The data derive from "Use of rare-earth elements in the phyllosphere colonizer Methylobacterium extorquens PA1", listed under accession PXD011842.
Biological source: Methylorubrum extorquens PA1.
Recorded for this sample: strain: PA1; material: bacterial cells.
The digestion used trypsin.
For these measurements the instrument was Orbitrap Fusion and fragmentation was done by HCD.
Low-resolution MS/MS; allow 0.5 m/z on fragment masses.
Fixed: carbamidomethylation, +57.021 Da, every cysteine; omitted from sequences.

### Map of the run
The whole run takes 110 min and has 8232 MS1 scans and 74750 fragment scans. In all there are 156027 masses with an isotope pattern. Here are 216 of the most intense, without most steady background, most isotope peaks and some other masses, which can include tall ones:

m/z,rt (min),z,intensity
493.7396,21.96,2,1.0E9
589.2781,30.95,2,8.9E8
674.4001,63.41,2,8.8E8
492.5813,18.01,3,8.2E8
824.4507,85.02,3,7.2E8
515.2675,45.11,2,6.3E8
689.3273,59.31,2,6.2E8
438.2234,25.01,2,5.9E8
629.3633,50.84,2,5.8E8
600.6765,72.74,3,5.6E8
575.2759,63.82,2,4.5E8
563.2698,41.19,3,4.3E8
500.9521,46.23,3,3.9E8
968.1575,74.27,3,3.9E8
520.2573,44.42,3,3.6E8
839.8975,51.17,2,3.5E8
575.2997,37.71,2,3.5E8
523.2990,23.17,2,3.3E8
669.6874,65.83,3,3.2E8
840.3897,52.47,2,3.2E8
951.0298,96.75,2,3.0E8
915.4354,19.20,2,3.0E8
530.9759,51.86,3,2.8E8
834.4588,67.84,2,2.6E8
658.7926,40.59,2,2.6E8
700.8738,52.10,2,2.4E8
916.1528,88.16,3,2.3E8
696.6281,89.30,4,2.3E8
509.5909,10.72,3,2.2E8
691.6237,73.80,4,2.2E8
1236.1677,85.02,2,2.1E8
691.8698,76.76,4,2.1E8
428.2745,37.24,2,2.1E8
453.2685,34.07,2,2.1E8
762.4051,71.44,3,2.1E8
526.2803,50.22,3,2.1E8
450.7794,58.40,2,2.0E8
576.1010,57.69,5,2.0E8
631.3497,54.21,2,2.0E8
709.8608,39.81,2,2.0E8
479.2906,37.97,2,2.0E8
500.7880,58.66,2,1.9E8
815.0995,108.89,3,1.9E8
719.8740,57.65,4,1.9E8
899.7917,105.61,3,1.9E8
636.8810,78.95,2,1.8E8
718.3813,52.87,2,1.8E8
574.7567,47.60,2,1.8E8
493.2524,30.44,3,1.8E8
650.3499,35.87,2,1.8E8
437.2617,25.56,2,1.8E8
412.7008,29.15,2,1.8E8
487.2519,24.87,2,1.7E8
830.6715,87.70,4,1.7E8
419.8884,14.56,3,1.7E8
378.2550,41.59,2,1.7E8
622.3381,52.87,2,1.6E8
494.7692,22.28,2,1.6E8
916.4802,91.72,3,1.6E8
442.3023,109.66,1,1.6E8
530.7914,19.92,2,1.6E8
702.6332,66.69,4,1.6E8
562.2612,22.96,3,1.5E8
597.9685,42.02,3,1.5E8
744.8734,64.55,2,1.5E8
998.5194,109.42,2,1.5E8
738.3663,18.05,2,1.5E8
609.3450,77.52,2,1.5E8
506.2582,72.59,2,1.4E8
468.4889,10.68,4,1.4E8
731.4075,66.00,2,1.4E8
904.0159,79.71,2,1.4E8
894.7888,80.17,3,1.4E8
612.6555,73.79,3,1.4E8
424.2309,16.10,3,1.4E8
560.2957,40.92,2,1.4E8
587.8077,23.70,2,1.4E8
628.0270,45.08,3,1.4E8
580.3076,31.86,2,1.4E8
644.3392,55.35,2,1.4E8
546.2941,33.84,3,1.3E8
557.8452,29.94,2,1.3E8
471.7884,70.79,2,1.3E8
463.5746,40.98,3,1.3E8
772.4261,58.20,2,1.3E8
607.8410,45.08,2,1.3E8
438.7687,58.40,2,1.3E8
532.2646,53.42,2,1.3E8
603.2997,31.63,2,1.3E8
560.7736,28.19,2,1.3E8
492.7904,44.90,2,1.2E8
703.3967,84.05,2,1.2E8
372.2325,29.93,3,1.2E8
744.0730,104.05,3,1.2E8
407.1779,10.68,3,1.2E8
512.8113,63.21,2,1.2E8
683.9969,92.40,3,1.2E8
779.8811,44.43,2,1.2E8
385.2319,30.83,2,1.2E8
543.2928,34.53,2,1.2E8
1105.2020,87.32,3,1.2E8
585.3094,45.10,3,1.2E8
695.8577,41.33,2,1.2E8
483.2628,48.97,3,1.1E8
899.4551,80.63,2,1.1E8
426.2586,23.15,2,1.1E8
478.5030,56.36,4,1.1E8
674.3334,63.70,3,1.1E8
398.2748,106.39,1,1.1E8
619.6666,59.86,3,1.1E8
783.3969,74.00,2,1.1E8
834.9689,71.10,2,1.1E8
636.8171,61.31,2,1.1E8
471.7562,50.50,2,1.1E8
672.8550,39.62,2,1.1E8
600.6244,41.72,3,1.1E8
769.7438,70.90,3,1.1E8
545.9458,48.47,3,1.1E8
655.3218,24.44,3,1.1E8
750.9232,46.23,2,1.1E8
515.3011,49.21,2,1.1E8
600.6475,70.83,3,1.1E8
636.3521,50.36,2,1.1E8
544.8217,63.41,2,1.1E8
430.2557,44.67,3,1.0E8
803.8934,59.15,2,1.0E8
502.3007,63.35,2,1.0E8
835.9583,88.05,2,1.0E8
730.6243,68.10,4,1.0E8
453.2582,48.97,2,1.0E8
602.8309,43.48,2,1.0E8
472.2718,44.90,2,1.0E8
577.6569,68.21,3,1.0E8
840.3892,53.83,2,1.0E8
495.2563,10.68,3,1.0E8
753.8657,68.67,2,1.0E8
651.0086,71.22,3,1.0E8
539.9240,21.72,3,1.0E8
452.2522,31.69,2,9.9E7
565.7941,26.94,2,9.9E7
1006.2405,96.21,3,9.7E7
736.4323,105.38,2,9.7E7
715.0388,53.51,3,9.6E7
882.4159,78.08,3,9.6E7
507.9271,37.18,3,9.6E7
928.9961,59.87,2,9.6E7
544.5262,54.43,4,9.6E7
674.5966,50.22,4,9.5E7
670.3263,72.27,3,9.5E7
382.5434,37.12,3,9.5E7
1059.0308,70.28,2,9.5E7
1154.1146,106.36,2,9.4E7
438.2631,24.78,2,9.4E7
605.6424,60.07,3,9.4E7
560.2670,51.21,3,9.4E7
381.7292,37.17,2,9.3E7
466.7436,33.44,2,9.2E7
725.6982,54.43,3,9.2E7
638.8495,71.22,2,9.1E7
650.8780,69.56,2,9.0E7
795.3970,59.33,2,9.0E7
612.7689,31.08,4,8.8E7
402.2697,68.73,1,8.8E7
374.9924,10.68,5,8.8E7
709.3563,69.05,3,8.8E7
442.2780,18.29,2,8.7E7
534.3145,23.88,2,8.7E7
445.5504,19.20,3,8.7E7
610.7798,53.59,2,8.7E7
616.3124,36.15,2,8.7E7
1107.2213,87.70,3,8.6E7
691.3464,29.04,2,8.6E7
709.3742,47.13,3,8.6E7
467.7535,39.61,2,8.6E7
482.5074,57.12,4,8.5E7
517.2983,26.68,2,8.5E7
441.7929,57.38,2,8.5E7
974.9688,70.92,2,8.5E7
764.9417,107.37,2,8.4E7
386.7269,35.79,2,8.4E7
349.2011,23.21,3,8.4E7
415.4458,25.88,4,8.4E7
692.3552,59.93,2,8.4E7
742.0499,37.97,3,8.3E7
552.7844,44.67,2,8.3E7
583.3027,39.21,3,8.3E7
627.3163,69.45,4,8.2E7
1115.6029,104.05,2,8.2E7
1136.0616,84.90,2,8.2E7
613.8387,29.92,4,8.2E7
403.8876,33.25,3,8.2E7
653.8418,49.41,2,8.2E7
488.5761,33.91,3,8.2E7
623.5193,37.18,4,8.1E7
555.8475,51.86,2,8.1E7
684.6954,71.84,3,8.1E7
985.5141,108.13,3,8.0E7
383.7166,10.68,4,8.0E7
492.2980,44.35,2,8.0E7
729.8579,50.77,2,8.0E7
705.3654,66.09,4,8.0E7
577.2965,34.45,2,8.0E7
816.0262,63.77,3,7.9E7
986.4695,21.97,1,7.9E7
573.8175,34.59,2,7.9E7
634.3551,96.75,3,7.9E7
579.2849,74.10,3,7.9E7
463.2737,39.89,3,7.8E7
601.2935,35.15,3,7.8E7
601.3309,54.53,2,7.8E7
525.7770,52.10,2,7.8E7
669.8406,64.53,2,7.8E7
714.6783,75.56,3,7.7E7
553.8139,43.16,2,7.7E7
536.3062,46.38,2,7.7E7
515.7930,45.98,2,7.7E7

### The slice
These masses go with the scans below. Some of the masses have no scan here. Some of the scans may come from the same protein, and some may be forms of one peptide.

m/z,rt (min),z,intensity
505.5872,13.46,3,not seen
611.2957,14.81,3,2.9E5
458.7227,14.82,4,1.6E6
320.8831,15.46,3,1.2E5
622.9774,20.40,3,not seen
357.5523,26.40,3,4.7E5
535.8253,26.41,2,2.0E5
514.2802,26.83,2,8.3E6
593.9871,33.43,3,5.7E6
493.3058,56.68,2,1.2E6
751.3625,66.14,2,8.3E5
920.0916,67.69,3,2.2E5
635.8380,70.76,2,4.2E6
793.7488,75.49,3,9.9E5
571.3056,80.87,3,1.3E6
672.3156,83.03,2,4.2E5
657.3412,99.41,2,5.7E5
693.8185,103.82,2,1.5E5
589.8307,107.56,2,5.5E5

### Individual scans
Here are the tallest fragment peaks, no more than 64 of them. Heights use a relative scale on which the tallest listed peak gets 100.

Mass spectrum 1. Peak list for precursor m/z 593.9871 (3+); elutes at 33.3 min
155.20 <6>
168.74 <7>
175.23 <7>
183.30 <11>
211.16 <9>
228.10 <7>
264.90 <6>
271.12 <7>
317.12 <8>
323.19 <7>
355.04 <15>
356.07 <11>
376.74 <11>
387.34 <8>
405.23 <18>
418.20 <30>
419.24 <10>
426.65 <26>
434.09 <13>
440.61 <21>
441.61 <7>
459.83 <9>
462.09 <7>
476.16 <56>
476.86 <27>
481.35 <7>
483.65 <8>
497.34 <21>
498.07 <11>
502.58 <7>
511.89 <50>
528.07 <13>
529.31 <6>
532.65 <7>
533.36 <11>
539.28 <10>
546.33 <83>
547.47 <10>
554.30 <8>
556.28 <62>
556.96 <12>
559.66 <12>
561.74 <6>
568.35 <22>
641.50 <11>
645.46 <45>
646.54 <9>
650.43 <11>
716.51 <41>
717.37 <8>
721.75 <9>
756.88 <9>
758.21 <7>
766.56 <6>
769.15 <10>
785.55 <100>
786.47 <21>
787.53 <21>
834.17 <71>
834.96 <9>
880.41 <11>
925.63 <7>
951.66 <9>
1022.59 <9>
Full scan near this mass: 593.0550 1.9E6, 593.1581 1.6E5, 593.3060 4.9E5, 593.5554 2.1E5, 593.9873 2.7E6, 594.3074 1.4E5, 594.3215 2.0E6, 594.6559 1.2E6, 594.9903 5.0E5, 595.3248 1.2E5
Fragment assignments: y1 +R (175.23), y3 +AA (317.12), y4 +T (418.20), y5 +Q (546.33), y6 +V (645.46), y6++ (323.19), y7 +A (716.51), y8 +A (787.53), y15++ (721.75), y15+++ (481.35), y16++ +A (756.88), y17++ +G (785.55), y18++ +P (834.17), y18+++ (556.28), b2 +LP (211.16), b10++ (462.09), b11++ +A (497.34), b13++ +AA (568.35), a2 (183.30), a8 (766.56), y4 isotope (419.24), y5 isotope (547.47), y6 isotope (646.54), y7 isotope (717.37)
Top candidate: LPGADRSPAGAAAVQTAAR (99%)

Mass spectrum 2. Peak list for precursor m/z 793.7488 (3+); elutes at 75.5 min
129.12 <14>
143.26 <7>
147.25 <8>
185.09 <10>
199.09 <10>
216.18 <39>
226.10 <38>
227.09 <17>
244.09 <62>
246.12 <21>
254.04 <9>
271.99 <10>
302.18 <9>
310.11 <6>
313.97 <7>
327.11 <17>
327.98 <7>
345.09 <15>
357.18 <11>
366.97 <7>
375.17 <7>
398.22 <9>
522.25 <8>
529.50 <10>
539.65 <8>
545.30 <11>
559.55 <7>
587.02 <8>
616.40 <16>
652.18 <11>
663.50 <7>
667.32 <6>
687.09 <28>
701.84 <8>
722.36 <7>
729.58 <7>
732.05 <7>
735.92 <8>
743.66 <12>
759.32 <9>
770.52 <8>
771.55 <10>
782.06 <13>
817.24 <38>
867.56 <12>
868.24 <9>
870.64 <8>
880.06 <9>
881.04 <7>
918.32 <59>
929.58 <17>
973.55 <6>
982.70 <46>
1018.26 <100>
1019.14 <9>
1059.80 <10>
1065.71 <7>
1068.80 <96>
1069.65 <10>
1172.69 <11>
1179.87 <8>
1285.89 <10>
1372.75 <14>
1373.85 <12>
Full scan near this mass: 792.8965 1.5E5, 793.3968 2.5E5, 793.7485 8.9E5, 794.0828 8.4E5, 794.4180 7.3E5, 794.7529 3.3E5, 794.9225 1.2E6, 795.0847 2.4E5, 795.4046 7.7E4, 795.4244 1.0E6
Fragment assignments: y1 +K (147.25), y2 +V (246.12), y3 +E (375.17), y6 +AAV (616.40), y7 +I (729.58), y9 +AE (929.58), y10++ +K (529.50), y11 +D (1172.69), y11++ (587.02), y13 +SI (1372.75), y13++ (687.09), y14++ +I (743.66), y15++ +F (817.24), y16++ +T (867.56), y18++ +ET (982.70), y19++ +A (1018.26), y20++ +T (1068.80), b2 +NE (244.09), b3 +T (345.09), y1-H2O (129.12), y3-H2O (357.18), y18-H2O++ (973.55), y20-H2O++ (1059.80), b2-H2O (226.10), b3-H2O (327.11), b4-H2O (398.22), a2 (216.18), y5 or b5 (545.30), y17++ or b17++ (918.32), y13 isotope (1373.85)
Top candidate: NETAETTFISIDKAEIAAVEVK (99%)

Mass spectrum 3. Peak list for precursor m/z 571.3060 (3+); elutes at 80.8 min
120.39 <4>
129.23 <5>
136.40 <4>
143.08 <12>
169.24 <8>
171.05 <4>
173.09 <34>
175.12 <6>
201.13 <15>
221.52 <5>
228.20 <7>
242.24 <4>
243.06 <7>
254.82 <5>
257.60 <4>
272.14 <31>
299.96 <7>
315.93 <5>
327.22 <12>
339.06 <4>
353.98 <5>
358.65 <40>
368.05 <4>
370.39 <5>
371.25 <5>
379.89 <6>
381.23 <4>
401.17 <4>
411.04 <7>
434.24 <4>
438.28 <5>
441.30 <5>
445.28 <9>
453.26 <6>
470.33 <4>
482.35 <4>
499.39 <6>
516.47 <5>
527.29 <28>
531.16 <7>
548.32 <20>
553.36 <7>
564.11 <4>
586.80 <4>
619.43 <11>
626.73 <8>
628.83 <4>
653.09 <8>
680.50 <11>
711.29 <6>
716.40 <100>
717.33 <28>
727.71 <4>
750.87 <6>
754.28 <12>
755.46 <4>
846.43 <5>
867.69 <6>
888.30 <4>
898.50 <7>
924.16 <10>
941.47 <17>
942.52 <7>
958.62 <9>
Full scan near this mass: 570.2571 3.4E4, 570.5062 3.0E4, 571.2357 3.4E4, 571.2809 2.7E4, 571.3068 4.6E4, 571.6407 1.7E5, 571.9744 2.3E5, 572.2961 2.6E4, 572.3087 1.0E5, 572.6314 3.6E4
Fragment assignments: y1 +R (175.12), y3 +EP (401.17), y3++ (201.13), y4 +F (548.32), y5 +A (619.43), y6 +P (716.40), y6++ (358.65), y8 +LE (958.62), b2 +GL (171.05), b5 +EQV (527.29), b7 +VQ (754.28), b8 +L (867.69), y8-NH3 (941.47), a2 (143.08), y2 or a3 (272.14), y6 isotope (717.33), b7 isotope (755.46), y8-NH3 isotope (942.52)
Top candidate: GLEQVVQLEPAFEPR (99%)

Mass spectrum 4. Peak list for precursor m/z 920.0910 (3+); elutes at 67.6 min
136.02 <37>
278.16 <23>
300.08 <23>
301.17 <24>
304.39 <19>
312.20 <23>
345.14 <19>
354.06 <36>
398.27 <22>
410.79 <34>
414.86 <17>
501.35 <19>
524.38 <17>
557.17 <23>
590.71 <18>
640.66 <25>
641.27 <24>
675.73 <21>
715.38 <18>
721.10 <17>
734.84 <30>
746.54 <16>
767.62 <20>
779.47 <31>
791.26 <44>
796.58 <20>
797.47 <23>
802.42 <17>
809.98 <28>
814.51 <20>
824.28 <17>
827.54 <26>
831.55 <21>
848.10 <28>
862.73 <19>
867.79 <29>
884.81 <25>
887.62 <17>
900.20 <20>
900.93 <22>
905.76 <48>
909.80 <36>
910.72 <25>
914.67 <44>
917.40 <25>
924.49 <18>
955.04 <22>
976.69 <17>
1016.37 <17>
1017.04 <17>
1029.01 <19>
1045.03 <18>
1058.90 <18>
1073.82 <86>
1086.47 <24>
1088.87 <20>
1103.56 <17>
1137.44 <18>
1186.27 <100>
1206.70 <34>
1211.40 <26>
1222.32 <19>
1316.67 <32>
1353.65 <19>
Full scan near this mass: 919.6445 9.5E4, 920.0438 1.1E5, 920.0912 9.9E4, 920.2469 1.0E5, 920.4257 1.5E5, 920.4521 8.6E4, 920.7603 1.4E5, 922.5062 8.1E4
Fragment assignments: y6++ (354.06), y7++ +L (410.79), y19++ (1016.37), y20++ +G (1045.03), y21++ +G (1073.82), y22++ +Q (1137.44), y23++ +P (1186.27), y23+++ (791.26), y7-H2O (802.42), y8-H2O (917.40), b23-H2O++ (1103.56)
Top candidate: (+43.01)-GADTPQGGLSGNHGADTPFDLGDGFRR (30%)

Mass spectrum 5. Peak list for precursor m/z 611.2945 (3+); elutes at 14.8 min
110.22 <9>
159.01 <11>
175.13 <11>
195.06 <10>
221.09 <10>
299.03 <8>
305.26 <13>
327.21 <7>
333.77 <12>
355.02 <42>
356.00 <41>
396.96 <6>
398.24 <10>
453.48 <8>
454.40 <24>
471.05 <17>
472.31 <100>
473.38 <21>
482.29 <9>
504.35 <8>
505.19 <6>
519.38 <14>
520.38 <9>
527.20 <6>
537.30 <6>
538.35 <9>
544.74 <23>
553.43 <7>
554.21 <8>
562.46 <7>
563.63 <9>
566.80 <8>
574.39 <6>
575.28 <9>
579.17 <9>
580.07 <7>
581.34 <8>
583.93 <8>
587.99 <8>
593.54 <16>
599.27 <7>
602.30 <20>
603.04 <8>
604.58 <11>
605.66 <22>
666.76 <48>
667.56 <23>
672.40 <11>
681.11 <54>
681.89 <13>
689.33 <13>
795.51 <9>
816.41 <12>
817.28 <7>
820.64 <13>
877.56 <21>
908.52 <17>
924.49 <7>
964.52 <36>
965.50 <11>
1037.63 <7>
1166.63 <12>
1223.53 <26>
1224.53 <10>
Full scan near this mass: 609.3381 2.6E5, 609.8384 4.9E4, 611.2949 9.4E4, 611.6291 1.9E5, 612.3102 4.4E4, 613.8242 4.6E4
Fragment assignments: y1 +R (175.13), y4 +PTV (472.31), y5++ +H (305.26), y6 +G (666.76), y6++ (333.77), y7 +E (795.51), y7++ (398.24), y8 +E (924.49), y11++ +PAD (604.58), y15++ (816.41), y15+++ (544.74), y16+++ +E (587.99), b9 (908.52), b10 +E (1037.63), b10++ (519.38), b11 +E (1166.63), b11++ (583.93), b12 +G (1223.53), b13++ +H (681.11), b16+++ +PTV (553.43), b16-H2O++ (820.64), p-H2O+++ (605.66), immonium H (110.22), y4 isotope (473.38), y6 isotope (667.56), b12 isotope (1224.53)
Top candidate: AENRPGPADEEGHPTVR (99%)

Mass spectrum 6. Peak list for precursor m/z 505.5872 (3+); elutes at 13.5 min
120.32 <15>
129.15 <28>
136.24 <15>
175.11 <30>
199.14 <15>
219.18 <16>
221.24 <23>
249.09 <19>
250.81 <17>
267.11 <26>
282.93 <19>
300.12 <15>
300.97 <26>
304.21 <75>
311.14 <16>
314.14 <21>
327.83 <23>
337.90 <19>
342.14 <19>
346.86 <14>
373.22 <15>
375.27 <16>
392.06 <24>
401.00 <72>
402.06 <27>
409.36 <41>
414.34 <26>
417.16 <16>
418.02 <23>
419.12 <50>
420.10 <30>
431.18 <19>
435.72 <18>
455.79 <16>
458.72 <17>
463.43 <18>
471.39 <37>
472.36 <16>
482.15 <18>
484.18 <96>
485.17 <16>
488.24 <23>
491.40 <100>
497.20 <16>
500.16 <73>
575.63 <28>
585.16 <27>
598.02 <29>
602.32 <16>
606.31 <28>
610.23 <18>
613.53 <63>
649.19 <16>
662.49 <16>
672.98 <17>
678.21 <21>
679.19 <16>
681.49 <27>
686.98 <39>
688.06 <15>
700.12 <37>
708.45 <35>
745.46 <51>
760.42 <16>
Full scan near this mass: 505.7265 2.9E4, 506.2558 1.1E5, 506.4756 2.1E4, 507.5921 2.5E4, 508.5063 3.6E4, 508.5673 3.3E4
Fragment assignments: none
Top candidate: no reliable match

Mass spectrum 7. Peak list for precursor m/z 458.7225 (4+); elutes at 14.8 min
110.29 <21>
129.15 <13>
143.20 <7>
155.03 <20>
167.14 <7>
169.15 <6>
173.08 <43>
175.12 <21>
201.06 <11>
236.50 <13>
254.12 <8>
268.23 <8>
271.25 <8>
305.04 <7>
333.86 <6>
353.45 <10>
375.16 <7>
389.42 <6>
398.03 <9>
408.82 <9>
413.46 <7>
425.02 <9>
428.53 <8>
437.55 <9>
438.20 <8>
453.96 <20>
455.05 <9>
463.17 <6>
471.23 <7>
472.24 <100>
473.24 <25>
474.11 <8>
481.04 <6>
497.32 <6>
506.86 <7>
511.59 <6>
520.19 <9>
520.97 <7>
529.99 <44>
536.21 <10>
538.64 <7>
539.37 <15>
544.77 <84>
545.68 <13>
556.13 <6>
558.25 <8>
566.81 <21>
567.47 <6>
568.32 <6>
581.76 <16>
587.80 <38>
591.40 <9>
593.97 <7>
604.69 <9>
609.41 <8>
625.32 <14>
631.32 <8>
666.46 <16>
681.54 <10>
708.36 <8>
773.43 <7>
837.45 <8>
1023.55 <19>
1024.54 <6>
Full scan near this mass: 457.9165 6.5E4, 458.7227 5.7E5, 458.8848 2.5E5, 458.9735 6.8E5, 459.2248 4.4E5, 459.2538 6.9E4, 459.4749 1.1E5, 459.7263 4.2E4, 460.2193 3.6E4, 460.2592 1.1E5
Same neutral mass as scan 5, in a different charge state and at about the same time. Shared peaks include that scan's y1, y4, y6, y6++, y11++, y15+++ and y16+++.
Fragment assignments: y1 +R (175.12), y3 +TV (375.16), y4 +P (472.24), y5 +H (609.41), y6 +G (666.46), y6++ (333.86), y9++ +DEE (520.19), y11++ +PA (604.69), y13++ +PG (681.54), y15+++ +NR (544.77), y16+++ +E (587.80), b2 +AE (201.06), b4 +NR (471.23), b5 +P (568.32), b6 +G (625.32), y5-H2O (591.40), a2 (173.08), y4 isotope (473.24)
Top candidate: AENRPGPADEEGHPTVR (99%)

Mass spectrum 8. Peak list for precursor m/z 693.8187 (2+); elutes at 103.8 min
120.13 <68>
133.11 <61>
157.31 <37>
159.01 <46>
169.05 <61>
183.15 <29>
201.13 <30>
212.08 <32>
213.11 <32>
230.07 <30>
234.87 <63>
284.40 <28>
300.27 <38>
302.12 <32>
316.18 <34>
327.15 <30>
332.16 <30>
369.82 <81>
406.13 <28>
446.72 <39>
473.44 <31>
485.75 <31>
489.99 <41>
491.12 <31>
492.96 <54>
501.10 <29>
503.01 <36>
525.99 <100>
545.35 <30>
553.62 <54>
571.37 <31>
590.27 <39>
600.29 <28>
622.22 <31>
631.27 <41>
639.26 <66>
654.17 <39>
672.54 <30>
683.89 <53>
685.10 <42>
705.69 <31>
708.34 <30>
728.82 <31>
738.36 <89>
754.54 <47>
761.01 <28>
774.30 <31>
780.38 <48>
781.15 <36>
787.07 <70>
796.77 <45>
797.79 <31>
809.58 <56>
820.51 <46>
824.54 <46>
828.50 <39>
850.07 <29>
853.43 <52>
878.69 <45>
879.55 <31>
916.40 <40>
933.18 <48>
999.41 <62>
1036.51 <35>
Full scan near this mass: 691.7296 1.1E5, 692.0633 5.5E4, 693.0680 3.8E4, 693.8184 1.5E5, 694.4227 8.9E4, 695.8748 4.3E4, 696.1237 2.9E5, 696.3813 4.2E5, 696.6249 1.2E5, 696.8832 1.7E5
Fragment assignments: y2 +GG (133.11), y6 (491.12), y7 +V (590.27), b3 +(+43.01)-DPN (369.82)
Top candidate: (+43.01)-DPNWQLVATDAGG (80%)

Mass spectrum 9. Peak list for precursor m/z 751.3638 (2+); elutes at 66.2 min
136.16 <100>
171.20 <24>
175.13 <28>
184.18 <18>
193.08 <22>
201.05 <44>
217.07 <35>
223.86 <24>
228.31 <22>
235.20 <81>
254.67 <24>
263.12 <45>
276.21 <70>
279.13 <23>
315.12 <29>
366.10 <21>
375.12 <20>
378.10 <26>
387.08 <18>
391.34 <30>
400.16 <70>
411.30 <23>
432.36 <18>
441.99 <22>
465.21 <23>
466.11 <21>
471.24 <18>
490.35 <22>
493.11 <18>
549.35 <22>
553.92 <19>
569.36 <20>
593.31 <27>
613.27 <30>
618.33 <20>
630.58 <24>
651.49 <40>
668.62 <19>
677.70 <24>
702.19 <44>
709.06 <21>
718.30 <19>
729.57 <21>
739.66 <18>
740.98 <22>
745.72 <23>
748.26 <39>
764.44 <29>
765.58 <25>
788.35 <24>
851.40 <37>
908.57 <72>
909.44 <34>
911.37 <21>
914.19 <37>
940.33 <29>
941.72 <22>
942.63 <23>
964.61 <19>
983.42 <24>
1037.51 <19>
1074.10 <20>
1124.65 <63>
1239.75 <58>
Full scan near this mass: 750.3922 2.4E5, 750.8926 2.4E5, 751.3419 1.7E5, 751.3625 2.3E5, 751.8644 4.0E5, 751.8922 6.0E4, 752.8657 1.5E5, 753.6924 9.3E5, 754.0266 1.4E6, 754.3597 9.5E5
Fragment assignments: y1 +R (175.13), y2 +T (276.21), y3 +D (391.34), y5 +LF (651.49), y6 +L (764.44), y8 +GS (908.57), y9 +E (1037.51), y10 +S (1124.65), y11 +D (1239.75), y12++ +Y (702.19), b2 +VY (263.12), b3 +D (378.10), b4 +S (465.21), b9 (964.61), a2 (235.20), y7 or b8 (851.40), immonium Y (136.16), y8 isotope (909.44)
Top candidate: VYDSEGSLLFDTR (99%)

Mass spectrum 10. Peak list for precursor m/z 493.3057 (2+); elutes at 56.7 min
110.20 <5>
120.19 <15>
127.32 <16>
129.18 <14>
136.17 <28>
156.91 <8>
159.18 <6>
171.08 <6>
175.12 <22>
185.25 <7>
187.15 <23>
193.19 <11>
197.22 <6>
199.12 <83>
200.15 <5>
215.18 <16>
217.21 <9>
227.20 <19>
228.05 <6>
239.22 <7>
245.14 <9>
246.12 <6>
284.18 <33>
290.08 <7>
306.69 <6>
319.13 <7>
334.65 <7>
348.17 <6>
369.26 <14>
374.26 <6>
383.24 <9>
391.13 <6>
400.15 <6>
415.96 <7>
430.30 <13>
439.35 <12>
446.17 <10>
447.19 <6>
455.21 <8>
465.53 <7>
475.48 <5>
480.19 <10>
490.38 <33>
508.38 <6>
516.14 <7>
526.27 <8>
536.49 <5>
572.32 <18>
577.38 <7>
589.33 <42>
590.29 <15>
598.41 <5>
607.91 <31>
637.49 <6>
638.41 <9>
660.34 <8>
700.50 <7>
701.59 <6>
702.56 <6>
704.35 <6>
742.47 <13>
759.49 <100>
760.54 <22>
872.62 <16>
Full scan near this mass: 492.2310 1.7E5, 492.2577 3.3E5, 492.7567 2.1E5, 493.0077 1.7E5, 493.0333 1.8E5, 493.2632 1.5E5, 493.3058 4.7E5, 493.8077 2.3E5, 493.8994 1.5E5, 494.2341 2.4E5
Fragment assignments: y1 +R (175.12), y3 +SE (391.13), y4 +V (490.38), y5 +V (589.33), y7 +GL (759.49), y8 +L (872.62), b2 +IL (227.20), b3 +G (284.18), y3-NH3 (374.26), y5-NH3 (572.32), y7-NH3 (742.47), b6-H2O (577.38), a2 (199.12), a4 (369.26), y5 isotope (590.29), y7 isotope (760.54)
Top candidate: ILGLVVSER (99%)

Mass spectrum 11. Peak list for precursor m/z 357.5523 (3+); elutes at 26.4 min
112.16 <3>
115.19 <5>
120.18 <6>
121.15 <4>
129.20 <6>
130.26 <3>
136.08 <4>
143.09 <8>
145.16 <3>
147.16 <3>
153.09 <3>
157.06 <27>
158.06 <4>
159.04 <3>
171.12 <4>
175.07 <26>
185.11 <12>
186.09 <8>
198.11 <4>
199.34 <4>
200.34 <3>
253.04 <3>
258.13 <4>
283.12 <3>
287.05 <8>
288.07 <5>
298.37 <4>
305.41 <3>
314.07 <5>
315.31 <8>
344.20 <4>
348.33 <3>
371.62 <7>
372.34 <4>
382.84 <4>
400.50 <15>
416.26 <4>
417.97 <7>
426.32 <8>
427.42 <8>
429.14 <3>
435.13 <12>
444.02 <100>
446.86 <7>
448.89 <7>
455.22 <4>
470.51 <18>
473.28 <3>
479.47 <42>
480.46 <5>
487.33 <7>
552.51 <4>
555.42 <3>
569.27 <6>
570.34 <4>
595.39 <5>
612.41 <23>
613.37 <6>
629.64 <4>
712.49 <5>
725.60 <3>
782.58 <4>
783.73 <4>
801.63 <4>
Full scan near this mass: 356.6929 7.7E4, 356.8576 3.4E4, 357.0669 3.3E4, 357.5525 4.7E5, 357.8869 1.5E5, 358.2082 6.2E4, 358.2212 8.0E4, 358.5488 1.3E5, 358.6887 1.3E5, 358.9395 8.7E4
Fragment assignments: y1 +R (175.07), y5++ (315.31), y7++ +GL (400.50), y8++ +S (444.02), y9++ +A (479.47), b2 +LA (185.11), y5-NH3 (612.41), y9-H2O++ (470.51), a2 or y1-H2O (157.06), y8-H2O++ or y8-NH3++ (435.13), y5-NH3 isotope (613.37)
Top candidate: LASGLGQLRR (99%)

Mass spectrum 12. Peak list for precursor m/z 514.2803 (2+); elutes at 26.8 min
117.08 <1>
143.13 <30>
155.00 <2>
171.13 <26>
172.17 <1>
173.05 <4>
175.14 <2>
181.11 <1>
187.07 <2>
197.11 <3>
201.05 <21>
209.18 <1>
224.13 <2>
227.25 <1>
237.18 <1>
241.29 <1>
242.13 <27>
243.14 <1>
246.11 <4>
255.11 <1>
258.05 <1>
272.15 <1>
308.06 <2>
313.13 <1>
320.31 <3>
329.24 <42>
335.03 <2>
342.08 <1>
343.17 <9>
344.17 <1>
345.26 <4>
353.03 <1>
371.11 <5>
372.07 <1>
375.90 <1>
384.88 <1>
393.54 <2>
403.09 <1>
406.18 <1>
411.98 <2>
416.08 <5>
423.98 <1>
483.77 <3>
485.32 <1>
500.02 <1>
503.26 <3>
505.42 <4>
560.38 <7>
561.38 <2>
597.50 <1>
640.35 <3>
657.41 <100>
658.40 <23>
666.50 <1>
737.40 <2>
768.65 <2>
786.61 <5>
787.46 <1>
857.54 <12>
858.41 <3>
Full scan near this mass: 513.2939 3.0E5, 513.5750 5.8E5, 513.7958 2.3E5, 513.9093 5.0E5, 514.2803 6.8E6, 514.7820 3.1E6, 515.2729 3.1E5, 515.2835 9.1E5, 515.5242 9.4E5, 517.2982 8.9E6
Fragment assignments: y1 +R (175.14), y2 +A (246.11), y3 +V (345.26), y4 +A (416.08), y5 +S (503.26), y6 +G (560.38), y7 +P (657.41), y7++ (329.24), y8 +E (786.61), y9 +A (857.54), b2 +GI (171.13), b3 +A (242.13), b4 +E (371.11), y7-NH3 (640.35), y7-H2O++ (320.31), b3-H2O (224.13), a2 (143.13), a4 (343.17), p-H2O++ (505.42), b4 isotope (372.07), y6 isotope (561.38), y7 isotope (658.40), y8 isotope (787.46), y9 isotope (858.41)
Top candidate: GIAEPGSAVAR (99%)

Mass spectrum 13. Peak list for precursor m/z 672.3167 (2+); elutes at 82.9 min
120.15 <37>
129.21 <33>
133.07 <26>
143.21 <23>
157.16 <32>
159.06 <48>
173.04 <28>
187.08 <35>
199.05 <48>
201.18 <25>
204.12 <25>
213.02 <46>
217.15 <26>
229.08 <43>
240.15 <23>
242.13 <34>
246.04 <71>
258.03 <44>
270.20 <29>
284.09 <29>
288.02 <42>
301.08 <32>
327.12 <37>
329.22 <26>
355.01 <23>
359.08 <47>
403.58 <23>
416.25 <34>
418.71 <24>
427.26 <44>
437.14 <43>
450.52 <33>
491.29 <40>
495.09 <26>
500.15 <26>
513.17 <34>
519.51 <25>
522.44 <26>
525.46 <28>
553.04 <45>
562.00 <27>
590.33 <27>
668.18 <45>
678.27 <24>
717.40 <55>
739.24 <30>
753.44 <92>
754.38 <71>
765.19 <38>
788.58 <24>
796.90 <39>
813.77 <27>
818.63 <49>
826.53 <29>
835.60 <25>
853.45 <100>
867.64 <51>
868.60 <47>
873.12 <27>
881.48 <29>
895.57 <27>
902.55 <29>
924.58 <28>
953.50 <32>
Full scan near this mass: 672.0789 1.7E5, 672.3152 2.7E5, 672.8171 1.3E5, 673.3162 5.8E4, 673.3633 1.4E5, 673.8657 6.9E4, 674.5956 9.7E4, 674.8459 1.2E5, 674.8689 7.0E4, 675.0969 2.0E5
Fragment assignments: y2 +GG (133.07), y3 +A (204.12), y6 +ATD (491.29), y7 +V (590.33), b2 +DP (213.02), b3 +N (327.12), b4 +W (513.17), b7 +QLV (853.45), b8 +A (924.58), immonium W (159.06)
Top candidate: DPNWQLVATDAGG (99%)

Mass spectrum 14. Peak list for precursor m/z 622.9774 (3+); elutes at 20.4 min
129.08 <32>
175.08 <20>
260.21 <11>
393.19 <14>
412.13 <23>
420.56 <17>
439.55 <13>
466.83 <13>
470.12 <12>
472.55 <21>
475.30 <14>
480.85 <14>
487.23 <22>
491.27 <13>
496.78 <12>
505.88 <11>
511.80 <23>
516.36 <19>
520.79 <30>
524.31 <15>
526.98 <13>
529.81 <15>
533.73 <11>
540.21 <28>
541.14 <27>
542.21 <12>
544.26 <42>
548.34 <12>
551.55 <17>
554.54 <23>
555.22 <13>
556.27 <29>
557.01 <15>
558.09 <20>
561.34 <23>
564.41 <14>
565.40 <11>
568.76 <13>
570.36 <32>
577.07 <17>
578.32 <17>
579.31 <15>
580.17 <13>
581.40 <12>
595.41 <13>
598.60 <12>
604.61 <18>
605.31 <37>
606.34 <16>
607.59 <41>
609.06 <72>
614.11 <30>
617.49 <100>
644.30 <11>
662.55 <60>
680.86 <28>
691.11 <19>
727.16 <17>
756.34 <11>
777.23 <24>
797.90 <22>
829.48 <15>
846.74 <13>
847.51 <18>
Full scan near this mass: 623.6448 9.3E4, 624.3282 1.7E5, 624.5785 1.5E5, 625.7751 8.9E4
Fragment assignments: y1 +R (175.08), y4 +NVV (487.23), y10++ (529.81), y12++ +PA (614.11), y13++ +P (662.55), y14++ +E (727.16), b4 (544.26), b9++ (511.80), b10++ +G (540.21), b13++ +EGD (691.11)
Top candidate: (+43.01)-NRTEPPAGRGEGDNVVR (60%)

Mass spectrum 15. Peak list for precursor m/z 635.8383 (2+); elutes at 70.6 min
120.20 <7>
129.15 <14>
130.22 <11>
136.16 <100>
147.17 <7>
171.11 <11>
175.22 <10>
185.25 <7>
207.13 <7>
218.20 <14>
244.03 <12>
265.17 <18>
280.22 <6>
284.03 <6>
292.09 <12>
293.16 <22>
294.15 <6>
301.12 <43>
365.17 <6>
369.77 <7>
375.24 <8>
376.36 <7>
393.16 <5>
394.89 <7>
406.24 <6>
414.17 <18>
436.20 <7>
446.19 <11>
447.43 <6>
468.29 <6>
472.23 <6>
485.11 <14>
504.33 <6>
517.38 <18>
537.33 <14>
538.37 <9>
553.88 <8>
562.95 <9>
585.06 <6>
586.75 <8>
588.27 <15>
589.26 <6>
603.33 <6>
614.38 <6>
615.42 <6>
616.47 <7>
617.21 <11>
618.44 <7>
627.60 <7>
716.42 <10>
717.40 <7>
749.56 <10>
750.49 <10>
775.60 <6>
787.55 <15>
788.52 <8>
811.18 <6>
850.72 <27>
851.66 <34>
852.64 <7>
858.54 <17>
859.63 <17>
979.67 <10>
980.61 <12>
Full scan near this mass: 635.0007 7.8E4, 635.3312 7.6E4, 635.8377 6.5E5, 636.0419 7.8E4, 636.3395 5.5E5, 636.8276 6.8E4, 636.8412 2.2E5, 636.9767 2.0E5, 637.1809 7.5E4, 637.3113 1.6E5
Fragment assignments: y1 +K (147.17), y2 +A (218.20), y3 +F (365.17), y4 +A (436.20), y5 +T (537.33), y7 +IV (749.56), y7++ (375.24), y9 +ET (979.67), b2 +GA (129.15), b3 +Y (292.09), b5-H2O (504.33), b7-H2O (716.42), a4 (393.16), immonium F (120.20), immonium Y (136.16)
Top candidate: GAYETIVTAFAK (99%)

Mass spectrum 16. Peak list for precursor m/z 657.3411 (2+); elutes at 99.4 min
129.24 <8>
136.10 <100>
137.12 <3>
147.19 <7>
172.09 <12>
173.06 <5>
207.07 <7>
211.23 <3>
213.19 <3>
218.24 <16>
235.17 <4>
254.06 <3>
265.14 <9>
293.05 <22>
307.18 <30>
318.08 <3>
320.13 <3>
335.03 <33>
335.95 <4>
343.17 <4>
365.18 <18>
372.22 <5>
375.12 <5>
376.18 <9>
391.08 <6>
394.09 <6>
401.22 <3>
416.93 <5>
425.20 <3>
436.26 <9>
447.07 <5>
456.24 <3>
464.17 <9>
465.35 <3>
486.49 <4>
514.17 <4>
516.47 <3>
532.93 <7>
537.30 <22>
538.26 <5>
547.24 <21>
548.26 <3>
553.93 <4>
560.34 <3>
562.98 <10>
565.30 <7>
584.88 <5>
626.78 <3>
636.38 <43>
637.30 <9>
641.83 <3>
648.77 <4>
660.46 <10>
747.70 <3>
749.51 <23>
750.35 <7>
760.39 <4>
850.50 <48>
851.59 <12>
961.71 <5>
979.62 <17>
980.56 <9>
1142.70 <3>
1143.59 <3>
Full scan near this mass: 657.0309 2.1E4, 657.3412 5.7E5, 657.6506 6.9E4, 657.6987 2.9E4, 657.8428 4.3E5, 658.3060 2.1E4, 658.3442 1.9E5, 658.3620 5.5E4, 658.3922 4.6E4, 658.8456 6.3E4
Against scan 15, this peptide measures about 43.01 Da heavier. Shared peaks include scan 15's y1, y2, y3, y4, y5, y7 and y9. Shifted by that mass: scan 15's b2 to 172.09, b3 to 335.03.
Fragment assignments: y1 +K (147.19), y2 +A (218.24), y3 +F (365.18), y4 +A (436.26), y5 +T (537.30), y6 +V (636.38), y7 +I (749.51), y8 +T (850.50), y9 +E (979.62), y10 +Y (1142.70), b2 +(+43.01)-GA (172.09), b3 +Y (335.03), b4 +E (464.17), b5 +T (565.30), y10-H2O++ (562.98), b5-H2O (547.24), a3 (307.18), immonium Y (136.10), b4 isotope (465.35), y5 isotope (538.26), b5-H2O isotope (548.26), y6 isotope (637.30), y7 isotope (750.35), y8 isotope (851.59), y9 isotope (980.56), y10 isotope (1143.59)
Top candidate: (+43.01)-GAYETIVTAFAK (75%)

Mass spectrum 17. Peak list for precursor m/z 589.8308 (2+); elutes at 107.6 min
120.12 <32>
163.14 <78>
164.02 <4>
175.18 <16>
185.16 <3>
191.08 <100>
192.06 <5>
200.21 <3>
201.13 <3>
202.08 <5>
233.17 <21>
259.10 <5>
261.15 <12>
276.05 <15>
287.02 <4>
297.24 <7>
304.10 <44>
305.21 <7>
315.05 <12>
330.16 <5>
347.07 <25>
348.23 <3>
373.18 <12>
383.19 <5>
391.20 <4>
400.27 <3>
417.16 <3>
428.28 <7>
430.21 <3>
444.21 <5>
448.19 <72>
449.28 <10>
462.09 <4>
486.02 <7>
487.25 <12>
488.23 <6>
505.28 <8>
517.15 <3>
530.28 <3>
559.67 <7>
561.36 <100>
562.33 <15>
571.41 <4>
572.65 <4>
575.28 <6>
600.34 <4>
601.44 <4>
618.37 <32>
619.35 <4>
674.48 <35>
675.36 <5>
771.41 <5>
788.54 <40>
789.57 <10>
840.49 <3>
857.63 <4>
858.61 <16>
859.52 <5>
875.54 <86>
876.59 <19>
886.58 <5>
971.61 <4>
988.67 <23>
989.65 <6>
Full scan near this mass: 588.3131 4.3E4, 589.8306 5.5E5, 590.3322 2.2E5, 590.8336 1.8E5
Fragment assignments: y1 +R (175.18), y3 +AT (347.07), y4 +T (448.19), y5 +I (561.36), y6 +L (674.48), y7 +N (788.54), y8 +S (875.54), y9 +L (988.67), b1 +(+43.01)-F (191.08), b2 +L (304.10), b3 +S (391.20), b4 +N (505.28), b5 +L (618.37), y2-NH3 (259.10), y3-NH3 (330.16), y4-H2O (430.21), y7-NH3 (771.41), y8-NH3 (858.61), y9-NH3 (971.61), b3-H2O (373.18), b4-H2O (487.25), b5-H2O (600.34), b8-NH3 (886.58), a1 (163.14), y2 or a2 (276.05), immonium F (120.12), y4 isotope (449.28), y5 isotope (562.33), b5 isotope (619.35), y6 isotope (675.36), y7 isotope (789.57), y8-NH3 isotope (859.52), y8 isotope (876.59), y9 isotope (989.65)
Top candidate: (+43.01)-FLSNLITATR (85%)

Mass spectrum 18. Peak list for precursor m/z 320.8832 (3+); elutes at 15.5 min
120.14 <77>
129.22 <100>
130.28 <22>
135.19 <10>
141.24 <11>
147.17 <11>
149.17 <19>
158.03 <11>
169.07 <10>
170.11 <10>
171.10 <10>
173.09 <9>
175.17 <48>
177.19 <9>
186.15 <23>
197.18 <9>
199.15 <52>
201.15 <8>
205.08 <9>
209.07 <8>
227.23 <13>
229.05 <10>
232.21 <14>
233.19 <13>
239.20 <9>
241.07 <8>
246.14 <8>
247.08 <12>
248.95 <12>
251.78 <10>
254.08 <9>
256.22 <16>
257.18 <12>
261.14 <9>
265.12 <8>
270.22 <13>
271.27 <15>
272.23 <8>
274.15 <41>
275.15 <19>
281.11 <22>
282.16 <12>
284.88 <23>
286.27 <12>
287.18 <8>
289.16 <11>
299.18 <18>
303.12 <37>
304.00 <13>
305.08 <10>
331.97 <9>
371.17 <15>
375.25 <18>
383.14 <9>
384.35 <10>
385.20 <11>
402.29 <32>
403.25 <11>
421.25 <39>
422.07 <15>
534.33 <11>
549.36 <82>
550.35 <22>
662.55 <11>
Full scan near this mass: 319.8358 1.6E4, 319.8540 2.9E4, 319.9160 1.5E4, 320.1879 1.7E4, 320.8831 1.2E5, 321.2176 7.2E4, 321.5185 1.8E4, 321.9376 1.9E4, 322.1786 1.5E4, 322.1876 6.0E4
Fragment assignments: y1 +K (147.17), y2 +R (303.12), y3 +V (402.29), y4 +F (549.36), y5++ +I (331.97), b2 +GK (186.15), b3 +L (299.18), b2-NH3 (169.07), immonium F (120.14), y3 isotope (403.25), y4 isotope (550.35)
Top candidate: GKLIFVRK (99%)

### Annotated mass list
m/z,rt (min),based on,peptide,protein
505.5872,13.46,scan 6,unknown,-
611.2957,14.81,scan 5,AENRPGPADEEGHPTVR,histidine kinase (A0AAX3WM78)
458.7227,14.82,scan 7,AENRPGPADEEGHPTVR,histidine kinase (A0AAX3WM78)
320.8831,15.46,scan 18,GKLIFVRK,petA
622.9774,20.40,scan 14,(+43.01)-NRTEPPAGRGEGDNVVR (uncertain),"Tim44 domain-containing protein (A0AAX3WNM7), if the peptide is right"
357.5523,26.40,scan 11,LASGLGQLRR,histidine kinase (A0AAX3WIP0)
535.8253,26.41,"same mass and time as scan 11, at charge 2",LASGLGQLRR,histidine kinase (A0AAX3WIP0)
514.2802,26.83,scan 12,GIAEPGSAVAR,Tim44 domain-containing protein (A0AAX3WNM7)
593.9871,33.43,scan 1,LPGADRSPAGAAAVQTAAR,Tim44 domain-containing protein (A0AAX3WNM7)
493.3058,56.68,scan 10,ILGLVVSER,histidine kinase (A0AAX3WM78)
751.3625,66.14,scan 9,VYDSEGSLLFDTR,histidine kinase (A0AAX3WM78)
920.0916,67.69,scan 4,(+43.01)-GADTPQGGLSGNHGADTPFDLGDGFRR (only a guess),"histidine kinase (A0AAX3WIP0), if the peptide is right"
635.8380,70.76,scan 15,GAYETIVTAFAK,Tim44 domain-containing protein (A0AAX3WNM7)
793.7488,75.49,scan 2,NETAETTFISIDKAEIAAVEVK,Tim44 domain-containing protein (A0AAX3WNM7)
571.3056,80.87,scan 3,GLEQVVQLEPAFEPR,Tim44 domain-containing protein (A0AAX3WNM7)
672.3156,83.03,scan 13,DPNWQLVATDAGG,Tim44 domain-containing protein (A0AAX3WNM7)
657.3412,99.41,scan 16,(+43.01)-GAYETIVTAFAK (uncertain),"Tim44 domain-containing protein (A0AAX3WNM7), if the peptide is right"
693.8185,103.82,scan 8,(+43.01)-DPNWQLVATDAGG (uncertain),"Tim44 domain-containing protein (A0AAX3WNM7), if the peptide is right"
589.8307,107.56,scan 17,(+43.01)-FLSNLITATR,Tim44 domain-containing protein (A0AAX3WNM7)

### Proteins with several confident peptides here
- Scans 1, 2, 3, 12, 13, 15 and 17: 7 peptides of Tim44 domain-containing protein (KEC54_08980, A0AAX3WNM7, Methylorubrum extorquens). These scans cover residues 61-79, 83-108, 116-127, 156-177, 187-196 and 227-239 of its 239 residues. Scans 8, 14 and 16 may belong here too.
- Scans 5, 7, 9 and 10: 3 peptides of histidine kinase (KEC54_07005, A0AAX3WM78, Methylorubrum extorquens). These scans cover residues 161-173, 207-215 and 576-592 of its 616 residues.